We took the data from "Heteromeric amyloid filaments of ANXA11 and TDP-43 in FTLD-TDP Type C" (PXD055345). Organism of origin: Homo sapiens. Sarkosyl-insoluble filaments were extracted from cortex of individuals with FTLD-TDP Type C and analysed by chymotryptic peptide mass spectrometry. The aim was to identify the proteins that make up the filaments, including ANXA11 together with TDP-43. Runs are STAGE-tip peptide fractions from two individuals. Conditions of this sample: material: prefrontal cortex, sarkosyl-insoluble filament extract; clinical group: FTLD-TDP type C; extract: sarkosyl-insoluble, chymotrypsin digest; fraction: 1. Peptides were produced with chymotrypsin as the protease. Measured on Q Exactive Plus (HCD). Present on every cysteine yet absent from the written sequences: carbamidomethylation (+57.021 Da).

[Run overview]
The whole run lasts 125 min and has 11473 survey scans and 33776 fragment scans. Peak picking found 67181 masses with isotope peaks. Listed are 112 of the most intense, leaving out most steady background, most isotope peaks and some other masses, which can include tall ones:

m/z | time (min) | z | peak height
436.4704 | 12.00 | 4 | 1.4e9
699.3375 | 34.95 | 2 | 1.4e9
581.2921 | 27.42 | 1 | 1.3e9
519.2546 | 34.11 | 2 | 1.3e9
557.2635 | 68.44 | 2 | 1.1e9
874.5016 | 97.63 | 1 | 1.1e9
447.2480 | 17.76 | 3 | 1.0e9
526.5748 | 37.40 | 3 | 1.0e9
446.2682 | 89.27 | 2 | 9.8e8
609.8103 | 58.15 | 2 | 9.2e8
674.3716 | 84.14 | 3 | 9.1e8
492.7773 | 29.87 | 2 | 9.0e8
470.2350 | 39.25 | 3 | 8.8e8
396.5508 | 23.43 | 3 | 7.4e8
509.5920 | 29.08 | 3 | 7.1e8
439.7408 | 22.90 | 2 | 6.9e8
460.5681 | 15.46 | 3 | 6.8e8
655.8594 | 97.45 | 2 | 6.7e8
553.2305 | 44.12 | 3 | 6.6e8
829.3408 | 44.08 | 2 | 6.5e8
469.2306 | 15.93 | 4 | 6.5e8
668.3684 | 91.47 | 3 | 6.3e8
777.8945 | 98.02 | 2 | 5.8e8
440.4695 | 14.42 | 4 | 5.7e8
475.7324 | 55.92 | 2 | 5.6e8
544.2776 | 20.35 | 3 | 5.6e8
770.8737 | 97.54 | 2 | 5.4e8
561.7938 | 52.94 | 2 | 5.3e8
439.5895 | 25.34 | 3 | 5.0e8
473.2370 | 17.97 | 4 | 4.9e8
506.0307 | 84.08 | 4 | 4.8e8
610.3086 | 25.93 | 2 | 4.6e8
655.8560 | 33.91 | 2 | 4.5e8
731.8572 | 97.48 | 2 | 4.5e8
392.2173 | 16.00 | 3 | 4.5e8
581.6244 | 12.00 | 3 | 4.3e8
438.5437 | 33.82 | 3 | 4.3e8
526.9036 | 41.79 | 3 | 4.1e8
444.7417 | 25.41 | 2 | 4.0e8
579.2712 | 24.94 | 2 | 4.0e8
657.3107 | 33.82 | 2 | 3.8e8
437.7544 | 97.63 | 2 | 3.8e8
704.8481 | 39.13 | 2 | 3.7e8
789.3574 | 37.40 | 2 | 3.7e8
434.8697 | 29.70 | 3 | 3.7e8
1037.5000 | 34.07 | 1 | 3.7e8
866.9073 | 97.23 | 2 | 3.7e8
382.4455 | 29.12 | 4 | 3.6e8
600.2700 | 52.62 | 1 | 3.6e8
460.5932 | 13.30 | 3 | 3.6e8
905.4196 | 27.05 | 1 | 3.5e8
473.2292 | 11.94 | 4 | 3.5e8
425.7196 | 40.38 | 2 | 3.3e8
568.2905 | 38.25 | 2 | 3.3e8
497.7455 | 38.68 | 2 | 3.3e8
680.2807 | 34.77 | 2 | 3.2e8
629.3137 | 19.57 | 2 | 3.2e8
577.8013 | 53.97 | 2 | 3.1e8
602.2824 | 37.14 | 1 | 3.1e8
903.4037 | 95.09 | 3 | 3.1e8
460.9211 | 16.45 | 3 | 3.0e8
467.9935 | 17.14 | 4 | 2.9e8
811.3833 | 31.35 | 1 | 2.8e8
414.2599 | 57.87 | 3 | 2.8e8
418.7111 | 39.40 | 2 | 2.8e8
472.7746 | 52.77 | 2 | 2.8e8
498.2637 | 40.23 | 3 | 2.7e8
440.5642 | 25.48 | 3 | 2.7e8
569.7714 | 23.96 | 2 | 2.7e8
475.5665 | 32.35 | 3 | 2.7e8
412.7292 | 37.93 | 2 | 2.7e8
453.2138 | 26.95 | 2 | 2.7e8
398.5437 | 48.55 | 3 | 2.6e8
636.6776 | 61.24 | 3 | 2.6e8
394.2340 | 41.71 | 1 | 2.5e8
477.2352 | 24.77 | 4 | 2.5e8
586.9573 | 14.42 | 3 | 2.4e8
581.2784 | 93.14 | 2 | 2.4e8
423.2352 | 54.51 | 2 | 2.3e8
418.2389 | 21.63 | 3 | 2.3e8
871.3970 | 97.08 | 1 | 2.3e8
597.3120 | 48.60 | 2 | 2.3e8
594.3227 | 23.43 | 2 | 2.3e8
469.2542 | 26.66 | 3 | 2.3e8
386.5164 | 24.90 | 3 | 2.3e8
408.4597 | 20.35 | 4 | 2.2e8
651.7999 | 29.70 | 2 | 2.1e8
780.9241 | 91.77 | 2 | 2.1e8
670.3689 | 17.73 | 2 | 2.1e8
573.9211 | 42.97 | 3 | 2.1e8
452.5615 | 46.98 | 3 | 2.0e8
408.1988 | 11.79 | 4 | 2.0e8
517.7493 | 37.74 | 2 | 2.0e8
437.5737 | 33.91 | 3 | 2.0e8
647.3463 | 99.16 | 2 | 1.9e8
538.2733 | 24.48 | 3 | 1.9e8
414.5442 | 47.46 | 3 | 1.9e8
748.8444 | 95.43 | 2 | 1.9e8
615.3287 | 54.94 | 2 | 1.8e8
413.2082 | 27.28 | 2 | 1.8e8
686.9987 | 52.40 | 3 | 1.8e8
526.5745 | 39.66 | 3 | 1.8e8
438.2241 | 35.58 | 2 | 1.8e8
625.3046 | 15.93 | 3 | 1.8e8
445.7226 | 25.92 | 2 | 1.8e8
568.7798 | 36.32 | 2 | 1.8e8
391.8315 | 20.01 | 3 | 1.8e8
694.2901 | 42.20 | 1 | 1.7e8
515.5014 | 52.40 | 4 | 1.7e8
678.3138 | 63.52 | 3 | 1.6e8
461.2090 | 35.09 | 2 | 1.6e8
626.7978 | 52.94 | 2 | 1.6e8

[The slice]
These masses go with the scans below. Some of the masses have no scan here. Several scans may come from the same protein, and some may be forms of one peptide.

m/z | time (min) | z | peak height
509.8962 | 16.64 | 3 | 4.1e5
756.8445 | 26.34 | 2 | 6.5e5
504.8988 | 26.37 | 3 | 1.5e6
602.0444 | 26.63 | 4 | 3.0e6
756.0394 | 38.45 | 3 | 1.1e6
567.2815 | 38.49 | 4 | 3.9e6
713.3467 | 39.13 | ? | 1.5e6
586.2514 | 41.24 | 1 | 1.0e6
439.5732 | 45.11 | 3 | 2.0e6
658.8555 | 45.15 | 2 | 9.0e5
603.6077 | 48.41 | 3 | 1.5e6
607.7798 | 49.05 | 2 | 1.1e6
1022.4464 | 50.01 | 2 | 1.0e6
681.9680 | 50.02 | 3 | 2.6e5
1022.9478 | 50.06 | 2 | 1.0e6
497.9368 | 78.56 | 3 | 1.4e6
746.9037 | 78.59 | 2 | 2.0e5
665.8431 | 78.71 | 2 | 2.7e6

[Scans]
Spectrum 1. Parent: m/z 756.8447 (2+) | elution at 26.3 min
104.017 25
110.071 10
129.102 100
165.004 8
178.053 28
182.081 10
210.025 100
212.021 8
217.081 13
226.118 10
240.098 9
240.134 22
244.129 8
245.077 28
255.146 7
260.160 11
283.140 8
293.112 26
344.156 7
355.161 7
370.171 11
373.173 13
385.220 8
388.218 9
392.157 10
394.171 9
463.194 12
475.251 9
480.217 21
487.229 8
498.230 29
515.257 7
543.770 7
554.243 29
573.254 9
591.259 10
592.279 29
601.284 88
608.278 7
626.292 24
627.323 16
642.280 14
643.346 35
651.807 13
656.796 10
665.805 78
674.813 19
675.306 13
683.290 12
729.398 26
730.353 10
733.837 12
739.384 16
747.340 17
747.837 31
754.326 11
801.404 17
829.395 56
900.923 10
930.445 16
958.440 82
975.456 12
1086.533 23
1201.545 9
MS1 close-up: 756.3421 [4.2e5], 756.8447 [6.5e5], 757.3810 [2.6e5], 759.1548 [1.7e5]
Peptide: LDRNQMAEKDEY selected as M+1 (prob. 99%)
Peaks accounted for: y(1) (182.081), int(DE-CO) (217.081), int(KD) (244.129), int(DE) (245.077), y(2)-H2O (293.112), int(EKD-H2O) (355.161), int(EKD) (373.173), b(3) (385.220), b(9)^2 (543.770), y(4) (554.243), b(10)-H2O^2 (592.279), b(10)^2 (601.284), b(5) (627.323), y(10)^2 (642.280), b(11)-H2O^2 (656.796), b(11)^2 (665.805), y(5) (683.290), prec-H2O^2 (747.340), prec-NH3^2 (747.837), y(6) (754.326), a(7) (801.404), b(7) (829.395), a(8) (930.445), b(8) (958.440), b(9) (1086.533), b(10) (1201.545)

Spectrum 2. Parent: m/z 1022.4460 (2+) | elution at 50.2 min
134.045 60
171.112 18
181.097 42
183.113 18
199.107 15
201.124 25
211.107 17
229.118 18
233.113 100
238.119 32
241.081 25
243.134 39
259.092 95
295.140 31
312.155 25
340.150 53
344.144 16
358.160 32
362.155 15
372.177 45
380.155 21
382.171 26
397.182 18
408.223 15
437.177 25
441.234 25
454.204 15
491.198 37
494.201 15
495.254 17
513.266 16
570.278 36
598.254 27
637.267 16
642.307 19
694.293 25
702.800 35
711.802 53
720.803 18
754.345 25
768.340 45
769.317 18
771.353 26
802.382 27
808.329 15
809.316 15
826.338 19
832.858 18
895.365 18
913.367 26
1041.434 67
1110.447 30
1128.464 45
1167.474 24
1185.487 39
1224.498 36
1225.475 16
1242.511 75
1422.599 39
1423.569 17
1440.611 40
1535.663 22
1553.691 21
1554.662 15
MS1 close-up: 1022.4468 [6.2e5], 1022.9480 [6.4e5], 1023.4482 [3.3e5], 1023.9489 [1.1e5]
Peptide: QGGPGGGSGGGGSGASGGPTIEEVD (prob. 99%)
Peaks accounted for: y(1) (134.045), int(PT-CO) (171.112), int(PT-H2O) (181.097), int(PT) (199.107), int(EV-CO) (201.124), int(EV-H2O) (211.107), int(EV) (229.118), y(2) (233.113), int(EE-H2O) (241.081), int(IE) (243.134), int(EE) (259.092), int(EEV-H2O) (340.150), y(3)-H2O (344.144), int(EEV) (358.160), y(3) (362.155), int(IEE) (372.177), b(5)-NH3 (380.155), b(5) (397.182), b(6)-NH3 (437.177), int(PTIE) (441.234), b(6) (454.204), y(4) (491.198), b(7)-NH3 (494.201), int(PTIEE) (570.278), b(8) (598.254), b(9)-H2O (637.267), b(10)-H2O (694.293), b(11) (769.317), y(7) (802.382), b(12)-H2O (808.329), b(12)-NH3 (809.316), b(12) (826.338), b(13)-H2O (895.365), b(13) (913.367), b(15) (1041.434), b(16)-H2O (1110.447), b(16) (1128.464), b(17)-H2O (1167.474), b(17) (1185.487), b(18)-H2O (1224.498), b(18)-NH3 (1225.475), b(18) (1242.511), b(20)-H2O (1422.599), b(20)-NH3 (1423.569), b(20) (1440.611), b(21) (1553.691)

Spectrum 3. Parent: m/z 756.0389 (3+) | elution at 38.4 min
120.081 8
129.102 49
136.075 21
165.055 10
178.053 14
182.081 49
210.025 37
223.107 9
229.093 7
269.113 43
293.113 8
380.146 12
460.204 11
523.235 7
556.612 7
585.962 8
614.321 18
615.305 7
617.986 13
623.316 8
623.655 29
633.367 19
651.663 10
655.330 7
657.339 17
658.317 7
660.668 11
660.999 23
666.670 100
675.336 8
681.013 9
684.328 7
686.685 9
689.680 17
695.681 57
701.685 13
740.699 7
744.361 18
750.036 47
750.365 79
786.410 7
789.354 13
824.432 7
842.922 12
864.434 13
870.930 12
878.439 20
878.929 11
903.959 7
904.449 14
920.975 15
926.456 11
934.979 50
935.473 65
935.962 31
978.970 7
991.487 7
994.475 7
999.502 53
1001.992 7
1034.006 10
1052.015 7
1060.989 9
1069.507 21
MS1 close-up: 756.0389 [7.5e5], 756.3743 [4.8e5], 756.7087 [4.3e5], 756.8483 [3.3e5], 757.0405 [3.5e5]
Peptide: KSEDEANRDRVAAKNALESY (prob. 90%)
Peaks accounted for: imm. Y (136.075), y(1) (182.081), y(2) (269.113), y(3)-H2O (380.146), b(4) (460.204), b(9)^2 (523.235), y(18)^3 (684.328), prec-H2O^3 (750.036), prec-NH3^3 (750.365), b(15)^2 (842.922), b(16)^2 (878.439), y(16)^2 (903.959), b(17)^2 (934.979), b(17)^2 isotope (935.473), b(18)^2 (999.502), b(19)-H2O^2 (1034.006), y(19)-NH3^2 (1060.989), y(19)^2 (1069.507)

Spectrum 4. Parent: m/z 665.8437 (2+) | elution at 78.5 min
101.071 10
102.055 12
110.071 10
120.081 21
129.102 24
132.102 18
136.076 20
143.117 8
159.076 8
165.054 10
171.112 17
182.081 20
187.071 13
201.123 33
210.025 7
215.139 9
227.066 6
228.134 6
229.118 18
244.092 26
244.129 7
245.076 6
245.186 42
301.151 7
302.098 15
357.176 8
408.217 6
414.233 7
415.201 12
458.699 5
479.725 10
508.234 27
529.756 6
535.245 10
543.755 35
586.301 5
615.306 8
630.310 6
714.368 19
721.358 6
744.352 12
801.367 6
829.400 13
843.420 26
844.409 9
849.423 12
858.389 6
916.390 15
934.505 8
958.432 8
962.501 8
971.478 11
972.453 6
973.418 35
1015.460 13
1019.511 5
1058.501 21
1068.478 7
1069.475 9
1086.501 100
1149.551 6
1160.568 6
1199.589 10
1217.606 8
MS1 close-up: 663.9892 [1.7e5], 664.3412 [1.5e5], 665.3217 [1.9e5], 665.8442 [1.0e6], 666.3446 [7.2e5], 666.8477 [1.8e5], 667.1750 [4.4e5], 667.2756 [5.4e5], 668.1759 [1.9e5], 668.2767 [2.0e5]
Peptide: IGDKSENVQDLL (prob. 99%)
Peaks accounted for: imm. Q (101.071), imm. E (102.055), y(1) (132.102), a(2) (143.117), b(2) (171.112), y(2) (245.186), int(GDK) (301.151), int(QDL) (357.176), b(4) (414.233), b(10)-NH3^2 (535.245), b(10)^2 (543.755), b(6) (630.310), b(7) (744.352), b(8) (843.420), b(9) (971.478), b(10)-NH3 (1069.475), b(10) (1086.501), y(10) (1160.568), b(11) (1199.589), y(11) (1217.606)

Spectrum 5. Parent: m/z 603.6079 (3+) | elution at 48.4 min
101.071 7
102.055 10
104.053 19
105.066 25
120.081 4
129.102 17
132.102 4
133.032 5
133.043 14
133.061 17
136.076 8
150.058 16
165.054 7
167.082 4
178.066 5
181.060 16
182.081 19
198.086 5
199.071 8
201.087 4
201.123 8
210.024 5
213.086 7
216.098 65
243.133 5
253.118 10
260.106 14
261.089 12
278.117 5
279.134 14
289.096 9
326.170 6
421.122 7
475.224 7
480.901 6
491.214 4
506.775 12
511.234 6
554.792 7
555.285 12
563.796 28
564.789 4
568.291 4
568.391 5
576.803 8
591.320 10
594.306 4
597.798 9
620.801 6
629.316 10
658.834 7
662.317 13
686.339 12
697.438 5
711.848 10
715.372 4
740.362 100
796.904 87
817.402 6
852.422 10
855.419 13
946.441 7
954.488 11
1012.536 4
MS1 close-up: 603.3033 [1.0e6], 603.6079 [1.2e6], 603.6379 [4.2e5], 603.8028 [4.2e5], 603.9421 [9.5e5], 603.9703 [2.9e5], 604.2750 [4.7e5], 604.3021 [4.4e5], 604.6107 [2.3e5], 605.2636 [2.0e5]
Peptide: RGKLIEAEDNMNCQM (prob. 99%)
Peaks accounted for: imm. Q (101.071), imm. E (102.055), imm. M (104.053), imm. C(cam) (133.043), y(1) (150.058), y(2)-H2O (260.106), y(2)-NH3 (261.089), y(2) (278.117), y(3)-NH3 (421.122), b(9)^2 (506.775), b(10)-H2O^2 (554.792), b(10)-NH3^2 (555.285), b(10)^2 (563.796), b(5) (568.391), b(11)-NH3^2 (620.801), b(11)^2 (629.316), b(12)^2 (686.339), b(6) (697.438), b(9) (1012.536)

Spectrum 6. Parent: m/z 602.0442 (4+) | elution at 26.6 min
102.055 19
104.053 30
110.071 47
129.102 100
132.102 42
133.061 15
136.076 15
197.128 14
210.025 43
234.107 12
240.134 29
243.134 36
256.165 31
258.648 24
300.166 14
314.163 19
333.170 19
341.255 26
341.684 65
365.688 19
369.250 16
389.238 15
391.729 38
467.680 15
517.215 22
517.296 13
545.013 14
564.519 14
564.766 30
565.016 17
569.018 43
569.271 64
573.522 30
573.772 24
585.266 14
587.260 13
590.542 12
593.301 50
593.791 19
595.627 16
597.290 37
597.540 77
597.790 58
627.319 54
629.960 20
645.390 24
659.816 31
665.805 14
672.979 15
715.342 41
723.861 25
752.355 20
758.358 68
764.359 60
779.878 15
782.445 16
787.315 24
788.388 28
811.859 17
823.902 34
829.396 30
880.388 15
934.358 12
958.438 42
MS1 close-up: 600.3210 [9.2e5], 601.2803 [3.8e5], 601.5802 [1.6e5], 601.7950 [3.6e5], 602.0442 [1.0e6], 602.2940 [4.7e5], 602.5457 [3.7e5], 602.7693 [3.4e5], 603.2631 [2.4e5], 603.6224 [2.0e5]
Peptide: LDRNQMAEKDEYEHKQKEL selected as M+1 (prob. 99%)
Peaks accounted for: imm. E (102.055), imm. M (104.053), imm. H (110.071), y(1) (132.102), imm. Y (136.076), y(2)-H2O (243.134), b(5)^2 (314.163), y(3) (389.238), y(6)^2 (391.729), y(4) (517.296), y(18)^4 (573.522), y(18)^4 isotope (573.772), b(14)^3 (587.260), y(9)-H2O^2 (593.301), y(9)-NH3^2 (593.791), prec-H2O^4 (597.290), prec-NH3^4 (597.540), prec-NH3^4 isotope (597.790), b(5) (627.319), b(15)^3 (629.960), y(5) (645.390), y(10)^2 (659.816), b(11)^2 (665.805), b(17)^3 (715.342), y(11)^2 (723.861), b(6) (758.358), y(18)^3 (764.359), y(12)-NH3^2 (779.878), y(6) (782.445), y(12)^2 (788.388), b(13)^2 (811.859), y(13)^2 (823.902), b(7) (829.396), b(14)^2 (880.388), b(8) (958.438)

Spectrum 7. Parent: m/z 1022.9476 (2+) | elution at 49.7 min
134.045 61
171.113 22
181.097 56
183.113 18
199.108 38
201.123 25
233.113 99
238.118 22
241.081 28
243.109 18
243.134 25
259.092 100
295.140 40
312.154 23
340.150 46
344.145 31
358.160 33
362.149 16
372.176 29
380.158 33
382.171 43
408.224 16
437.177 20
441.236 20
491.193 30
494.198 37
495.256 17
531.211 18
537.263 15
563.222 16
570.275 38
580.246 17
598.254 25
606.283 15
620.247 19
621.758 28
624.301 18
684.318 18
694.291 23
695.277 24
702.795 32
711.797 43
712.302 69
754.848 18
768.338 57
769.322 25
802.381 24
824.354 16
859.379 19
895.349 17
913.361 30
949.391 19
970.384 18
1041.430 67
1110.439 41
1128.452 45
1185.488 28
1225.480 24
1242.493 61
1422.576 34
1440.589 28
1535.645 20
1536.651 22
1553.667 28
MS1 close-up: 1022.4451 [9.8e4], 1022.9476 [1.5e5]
Peptide: QGGPGGGSGGGGSGASGGPTIEEVD selected as M+1 (prob. 99%)
Peaks accounted for: y(1) (134.045), int(PT-CO) (171.113), int(PT-H2O) (181.097), int(PT) (199.108), y(2) (233.113), int(EE-H2O) (241.081), b(3) (243.109), int(IE) (243.134), int(EE) (259.092), int(EEV-H2O) (340.150), y(3)-H2O (344.145), int(EEV) (358.160), y(3) (362.149), int(IEE) (372.176), b(5)-NH3 (380.158), b(6)-NH3 (437.177), y(4) (491.193), b(7)-NH3 (494.198), int(PTIEE) (570.275), b(8)-H2O (580.246), b(8) (598.254), b(10)-H2O (694.291), b(10)-NH3 (695.277), b(10) (712.302), b(11) (769.322), y(7) (802.381), b(13)-H2O (895.349), b(13) (913.361), b(14) (970.384), b(15) (1041.430), b(16)-H2O (1110.439), b(16) (1128.452), b(17) (1185.488), b(18)-NH3 (1225.480), b(18) (1242.493), b(20)-H2O (1422.576), b(20) (1440.589), b(21)-H2O (1535.645), b(21)-NH3 (1536.651), b(21) (1553.667)

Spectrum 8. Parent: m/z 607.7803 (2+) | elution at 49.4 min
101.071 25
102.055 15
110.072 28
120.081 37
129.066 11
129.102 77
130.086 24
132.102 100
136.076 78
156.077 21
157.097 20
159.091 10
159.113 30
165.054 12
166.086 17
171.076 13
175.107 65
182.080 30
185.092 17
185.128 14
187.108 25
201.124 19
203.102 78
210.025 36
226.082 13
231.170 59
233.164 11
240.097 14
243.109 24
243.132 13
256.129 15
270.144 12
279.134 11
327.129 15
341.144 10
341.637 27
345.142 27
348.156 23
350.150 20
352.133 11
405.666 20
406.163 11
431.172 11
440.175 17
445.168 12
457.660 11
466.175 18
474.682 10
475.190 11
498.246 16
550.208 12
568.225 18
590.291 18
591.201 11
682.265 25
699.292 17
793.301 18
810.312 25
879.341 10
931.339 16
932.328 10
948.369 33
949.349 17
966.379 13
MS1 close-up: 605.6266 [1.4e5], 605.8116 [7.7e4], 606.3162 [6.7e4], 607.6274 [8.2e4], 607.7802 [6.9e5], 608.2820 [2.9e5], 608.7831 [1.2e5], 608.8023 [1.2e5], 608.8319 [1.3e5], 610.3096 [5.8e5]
Peptide: TTYSDNQSSVL (prob. 99%)
Peaks accounted for: imm. Q (101.071), y(1) (132.102), imm. Y (136.076), a(2) (175.107), b(2)-H2O (185.092), b(2) (203.102), y(2) (231.170), b(3)-H2O (348.156), int(SDNQ) (445.168), b(5)-H2O (550.208), b(5) (568.225), b(6) (682.265), b(7)-NH3 (793.301), b(8)-H2O (879.341), b(9)-H2O (966.379)

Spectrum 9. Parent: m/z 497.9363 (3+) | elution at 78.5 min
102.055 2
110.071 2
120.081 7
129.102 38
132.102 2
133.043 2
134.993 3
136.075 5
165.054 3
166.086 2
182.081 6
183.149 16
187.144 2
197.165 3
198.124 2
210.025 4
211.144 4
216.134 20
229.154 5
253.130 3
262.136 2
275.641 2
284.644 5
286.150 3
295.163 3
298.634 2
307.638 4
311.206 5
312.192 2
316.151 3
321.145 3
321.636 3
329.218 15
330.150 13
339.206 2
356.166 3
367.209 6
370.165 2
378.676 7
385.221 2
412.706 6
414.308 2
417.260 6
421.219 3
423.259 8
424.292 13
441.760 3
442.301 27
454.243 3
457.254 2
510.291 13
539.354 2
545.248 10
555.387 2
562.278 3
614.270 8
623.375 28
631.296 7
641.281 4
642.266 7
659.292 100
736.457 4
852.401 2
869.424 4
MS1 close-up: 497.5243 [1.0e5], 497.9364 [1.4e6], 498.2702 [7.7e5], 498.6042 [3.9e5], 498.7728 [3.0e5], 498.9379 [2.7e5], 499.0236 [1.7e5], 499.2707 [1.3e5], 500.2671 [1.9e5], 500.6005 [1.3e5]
Peptide: ERVCNPIISKLY (prob. 99%)
Peaks accounted for: a(1) (102.055), imm. C(cam) (133.043), imm. Y (136.075), y(1) (182.081), int(PI-CO) (183.149), int(SK-H2O) (198.124), int(PI) (211.144), int(SK) (216.134), b(2) (286.150), y(2) (295.163), int(ISK-H2O) (311.206), y(5)^2 (312.192), b(5)-H2O^2 (321.145), b(5)-NH3^2 (321.636), int(ISK) (329.218), b(5)^2 (330.150), b(3)-H2O (367.209), b(6)-NH3^2 (370.165), b(6)^2 (378.676), b(3) (385.221), y(7)^2 (417.260), y(3) (423.259), int(IISK) (442.301), y(4) (510.291), int(PIISK) (539.354), b(4) (545.248), y(5) (623.375), a(5) (631.296), b(5)-H2O (641.281), b(5)-NH3 (642.266), b(5) (659.292), y(6) (736.457), b(7)-NH3 (852.401), b(7) (869.424)

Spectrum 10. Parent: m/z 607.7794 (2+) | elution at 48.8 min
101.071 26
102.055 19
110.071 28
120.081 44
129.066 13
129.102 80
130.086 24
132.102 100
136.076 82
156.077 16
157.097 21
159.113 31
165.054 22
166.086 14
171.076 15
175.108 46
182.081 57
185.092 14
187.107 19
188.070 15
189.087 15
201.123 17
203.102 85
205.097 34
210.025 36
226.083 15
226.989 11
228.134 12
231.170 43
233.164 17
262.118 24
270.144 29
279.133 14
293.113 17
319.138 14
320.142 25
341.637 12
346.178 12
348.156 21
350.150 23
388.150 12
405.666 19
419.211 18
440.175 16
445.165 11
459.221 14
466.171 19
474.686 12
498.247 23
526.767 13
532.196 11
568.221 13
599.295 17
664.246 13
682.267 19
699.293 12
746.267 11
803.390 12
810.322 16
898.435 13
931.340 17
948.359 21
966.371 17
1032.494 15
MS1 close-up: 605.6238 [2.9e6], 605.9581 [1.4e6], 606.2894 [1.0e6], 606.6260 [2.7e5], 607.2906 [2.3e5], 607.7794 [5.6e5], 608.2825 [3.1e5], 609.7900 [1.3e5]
The same precursor as scan 8. Shared peaks include that scan's b(2), b(5), b(6), y(1) and y(2).
Peptide: TTYSDNQSSVL (prob. 99%)
Peaks accounted for: imm. Q (101.071), y(1) (132.102), imm. Y (136.076), a(2) (175.108), b(2)-H2O (185.092), b(2) (203.102), y(2) (231.170), b(3)-H2O (348.156), int(SDNQ) (445.165), b(5) (568.221), b(6) (682.267), b(7) (810.322), b(9)-H2O (966.371)

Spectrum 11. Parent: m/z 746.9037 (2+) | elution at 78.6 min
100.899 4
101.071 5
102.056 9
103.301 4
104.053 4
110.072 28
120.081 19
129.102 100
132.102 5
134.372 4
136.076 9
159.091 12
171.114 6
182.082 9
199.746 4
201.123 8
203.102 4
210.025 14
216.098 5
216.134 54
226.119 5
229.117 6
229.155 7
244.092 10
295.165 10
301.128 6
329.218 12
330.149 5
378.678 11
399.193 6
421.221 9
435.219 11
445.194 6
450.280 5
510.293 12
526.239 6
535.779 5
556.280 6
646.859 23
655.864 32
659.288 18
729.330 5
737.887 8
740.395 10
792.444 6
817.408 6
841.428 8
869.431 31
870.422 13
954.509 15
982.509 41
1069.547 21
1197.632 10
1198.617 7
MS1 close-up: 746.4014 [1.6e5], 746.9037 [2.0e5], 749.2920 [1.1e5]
Peptide: ERVCNPIISKLY selected as M+1 (prob. 98%)
Peaks accounted for: a(1) (102.056), imm. Y (136.076), y(1) (182.082), y(2) (295.165), int(ISK) (329.218), b(6)^2 (378.678), b(7)^2 (435.219), y(4) (510.293), b(11)-H2O^2 (646.859), b(11)^2 (655.864), b(5) (659.288), prec-NH3^2 (737.887), b(7) (869.431), b(8) (982.509), b(9) (1069.547), b(10) (1197.632)

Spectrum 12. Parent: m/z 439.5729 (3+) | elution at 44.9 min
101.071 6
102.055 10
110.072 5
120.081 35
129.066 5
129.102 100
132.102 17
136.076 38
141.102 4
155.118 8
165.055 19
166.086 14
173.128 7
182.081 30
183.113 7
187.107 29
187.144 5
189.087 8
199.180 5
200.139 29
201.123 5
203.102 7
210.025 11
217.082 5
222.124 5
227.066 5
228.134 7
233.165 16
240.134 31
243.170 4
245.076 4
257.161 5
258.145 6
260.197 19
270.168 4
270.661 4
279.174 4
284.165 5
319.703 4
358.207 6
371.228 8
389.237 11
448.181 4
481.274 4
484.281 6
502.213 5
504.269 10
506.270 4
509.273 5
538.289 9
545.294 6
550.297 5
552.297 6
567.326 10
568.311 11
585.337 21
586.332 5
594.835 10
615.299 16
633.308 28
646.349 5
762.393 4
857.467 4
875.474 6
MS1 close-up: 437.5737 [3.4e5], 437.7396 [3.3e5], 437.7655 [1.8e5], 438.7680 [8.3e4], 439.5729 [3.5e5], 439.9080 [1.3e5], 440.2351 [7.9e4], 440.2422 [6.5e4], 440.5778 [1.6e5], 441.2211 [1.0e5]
Peptide: NIKQTVEDEKL (prob. 99%)
Peaks accounted for: imm. Q (101.071), imm. E (102.055), y(1) (132.102), a(2) (200.139), b(2) (228.134), y(2)-NH3 (243.170), y(2) (260.197), b(5)-H2O^2 (284.165), int(KQT) (358.207), y(3)-H2O (371.228), y(3) (389.237), b(4) (484.281), int(EDEK) (502.213), y(4) (504.269), y(9)^2 (545.294), b(5)-H2O (567.326), b(5)-NH3 (568.311), b(5) (585.337), y(5)-H2O (615.299), y(5) (633.308)

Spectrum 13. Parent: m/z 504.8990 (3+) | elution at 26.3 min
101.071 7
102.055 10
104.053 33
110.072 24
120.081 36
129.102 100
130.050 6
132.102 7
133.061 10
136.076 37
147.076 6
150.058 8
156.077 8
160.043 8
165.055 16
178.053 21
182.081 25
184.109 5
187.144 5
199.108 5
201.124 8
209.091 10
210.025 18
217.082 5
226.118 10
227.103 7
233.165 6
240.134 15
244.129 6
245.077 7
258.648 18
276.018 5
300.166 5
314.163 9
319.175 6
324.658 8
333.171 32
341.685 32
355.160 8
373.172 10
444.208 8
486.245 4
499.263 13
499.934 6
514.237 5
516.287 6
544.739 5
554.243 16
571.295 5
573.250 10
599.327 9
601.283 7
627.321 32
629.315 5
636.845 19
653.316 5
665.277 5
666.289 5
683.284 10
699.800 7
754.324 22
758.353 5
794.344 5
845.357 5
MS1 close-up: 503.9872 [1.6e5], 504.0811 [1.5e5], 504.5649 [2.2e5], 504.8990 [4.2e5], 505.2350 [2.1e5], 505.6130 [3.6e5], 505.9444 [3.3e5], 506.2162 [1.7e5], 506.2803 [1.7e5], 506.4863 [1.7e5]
Peptide: LDRNQMAEKDEY selected as M+1 (prob. 99%)
Peaks accounted for: imm. Q (101.071), imm. E (102.055), imm. M (104.053), imm. Y (136.076), y(1) (182.081), b(3)-H2O^2 (184.109), a(2) (201.124), b(5)^2 (314.163), int(EKD-H2O) (355.160), int(EKD) (373.172), int(AEKD) (444.208), b(4) (499.263), int(DRNQ) (514.237), y(4) (554.243), a(5) (599.327), b(10)^2 (601.283), b(5) (627.321), y(5)-H2O (665.277), y(5) (683.284), y(11)^2 (699.800), y(6) (754.324), b(6) (758.353)

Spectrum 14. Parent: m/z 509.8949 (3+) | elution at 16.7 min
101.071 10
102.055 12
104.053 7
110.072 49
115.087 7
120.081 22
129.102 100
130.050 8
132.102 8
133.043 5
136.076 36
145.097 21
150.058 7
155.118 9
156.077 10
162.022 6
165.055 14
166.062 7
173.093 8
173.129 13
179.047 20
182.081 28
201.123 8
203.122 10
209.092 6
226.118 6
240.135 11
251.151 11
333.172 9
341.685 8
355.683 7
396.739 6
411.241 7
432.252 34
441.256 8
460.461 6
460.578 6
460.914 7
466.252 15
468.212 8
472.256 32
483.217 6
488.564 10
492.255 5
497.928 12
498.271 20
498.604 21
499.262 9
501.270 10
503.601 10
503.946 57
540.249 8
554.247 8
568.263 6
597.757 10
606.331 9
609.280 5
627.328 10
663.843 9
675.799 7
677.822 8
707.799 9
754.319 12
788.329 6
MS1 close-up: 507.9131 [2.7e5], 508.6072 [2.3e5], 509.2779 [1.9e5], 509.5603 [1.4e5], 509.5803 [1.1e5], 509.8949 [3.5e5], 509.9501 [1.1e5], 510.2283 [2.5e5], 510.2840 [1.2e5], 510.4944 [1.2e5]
Peptide: LDRNQM[Oxidation]AEKDEY (prob. 95%)
Peaks accounted for: imm. Q (101.071), imm. E (102.055), imm. M (104.053), imm. Y (136.076), y(1) (182.081), a(2) (201.123), prec-CH4SO^3 (488.564), b(4) (499.262), y(4) (554.247), b(10)^2 (609.280), b(5) (627.328), y(11)-CH4SO^2 (675.799), y(11)^2 (707.799), y(6) (754.319)

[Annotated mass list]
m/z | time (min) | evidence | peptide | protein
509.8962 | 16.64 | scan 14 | LDRNQM[Oxidation]AEKDEY | HSPA2
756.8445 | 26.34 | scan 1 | LDRNQMAEKDEY selected as M+1 | HSPA2
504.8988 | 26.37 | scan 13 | LDRNQMAEKDEY selected as M+1 | HSPA2
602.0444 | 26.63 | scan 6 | LDRNQMAEKDEYEHKQKEL selected as M+1 | HSPA2
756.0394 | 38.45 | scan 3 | KSEDEANRDRVAAKNALESY | HSPA2
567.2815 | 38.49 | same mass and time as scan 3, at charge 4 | KSEDEANRDRVAAKNALESY | HSPA2
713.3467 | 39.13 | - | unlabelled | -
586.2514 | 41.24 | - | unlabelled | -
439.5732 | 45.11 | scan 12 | NIKQTVEDEKL | HSPA2
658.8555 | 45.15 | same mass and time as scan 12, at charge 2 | NIKQTVEDEKL | HSPA2
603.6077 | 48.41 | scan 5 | RGKLIEAEDNMNCQM | SNRPD3
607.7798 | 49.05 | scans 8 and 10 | TTYSDNQSSVL | HSPA2
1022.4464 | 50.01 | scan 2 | QGGPGGGSGGGGSGASGGPTIEEVD | HSPA2
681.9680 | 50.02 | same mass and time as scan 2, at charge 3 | QGGPGGGSGGGGSGASGGPTIEEVD | HSPA2
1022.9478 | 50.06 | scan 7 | QGGPGGGSGGGGSGASGGPTIEEVD selected as M+1 | HSPA2
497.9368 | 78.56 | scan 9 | ERVCNPIISKLY | HSPA2
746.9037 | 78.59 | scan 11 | ERVCNPIISKLY selected as M+1 | HSPA2
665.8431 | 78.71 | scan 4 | IGDKSENVQDLL | HSPA2

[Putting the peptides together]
- Scans 1, 2, 3, 4, 6, 7, 8, 9, 10, 11, 12, 13 and 14: 8 peptides of Heat shock-related 70 kDa protein 2 (HSPA2, P54652). These scans cover residues 384-395, 432-442, 529-548, 551-561 and 584-639 of its 639 residues.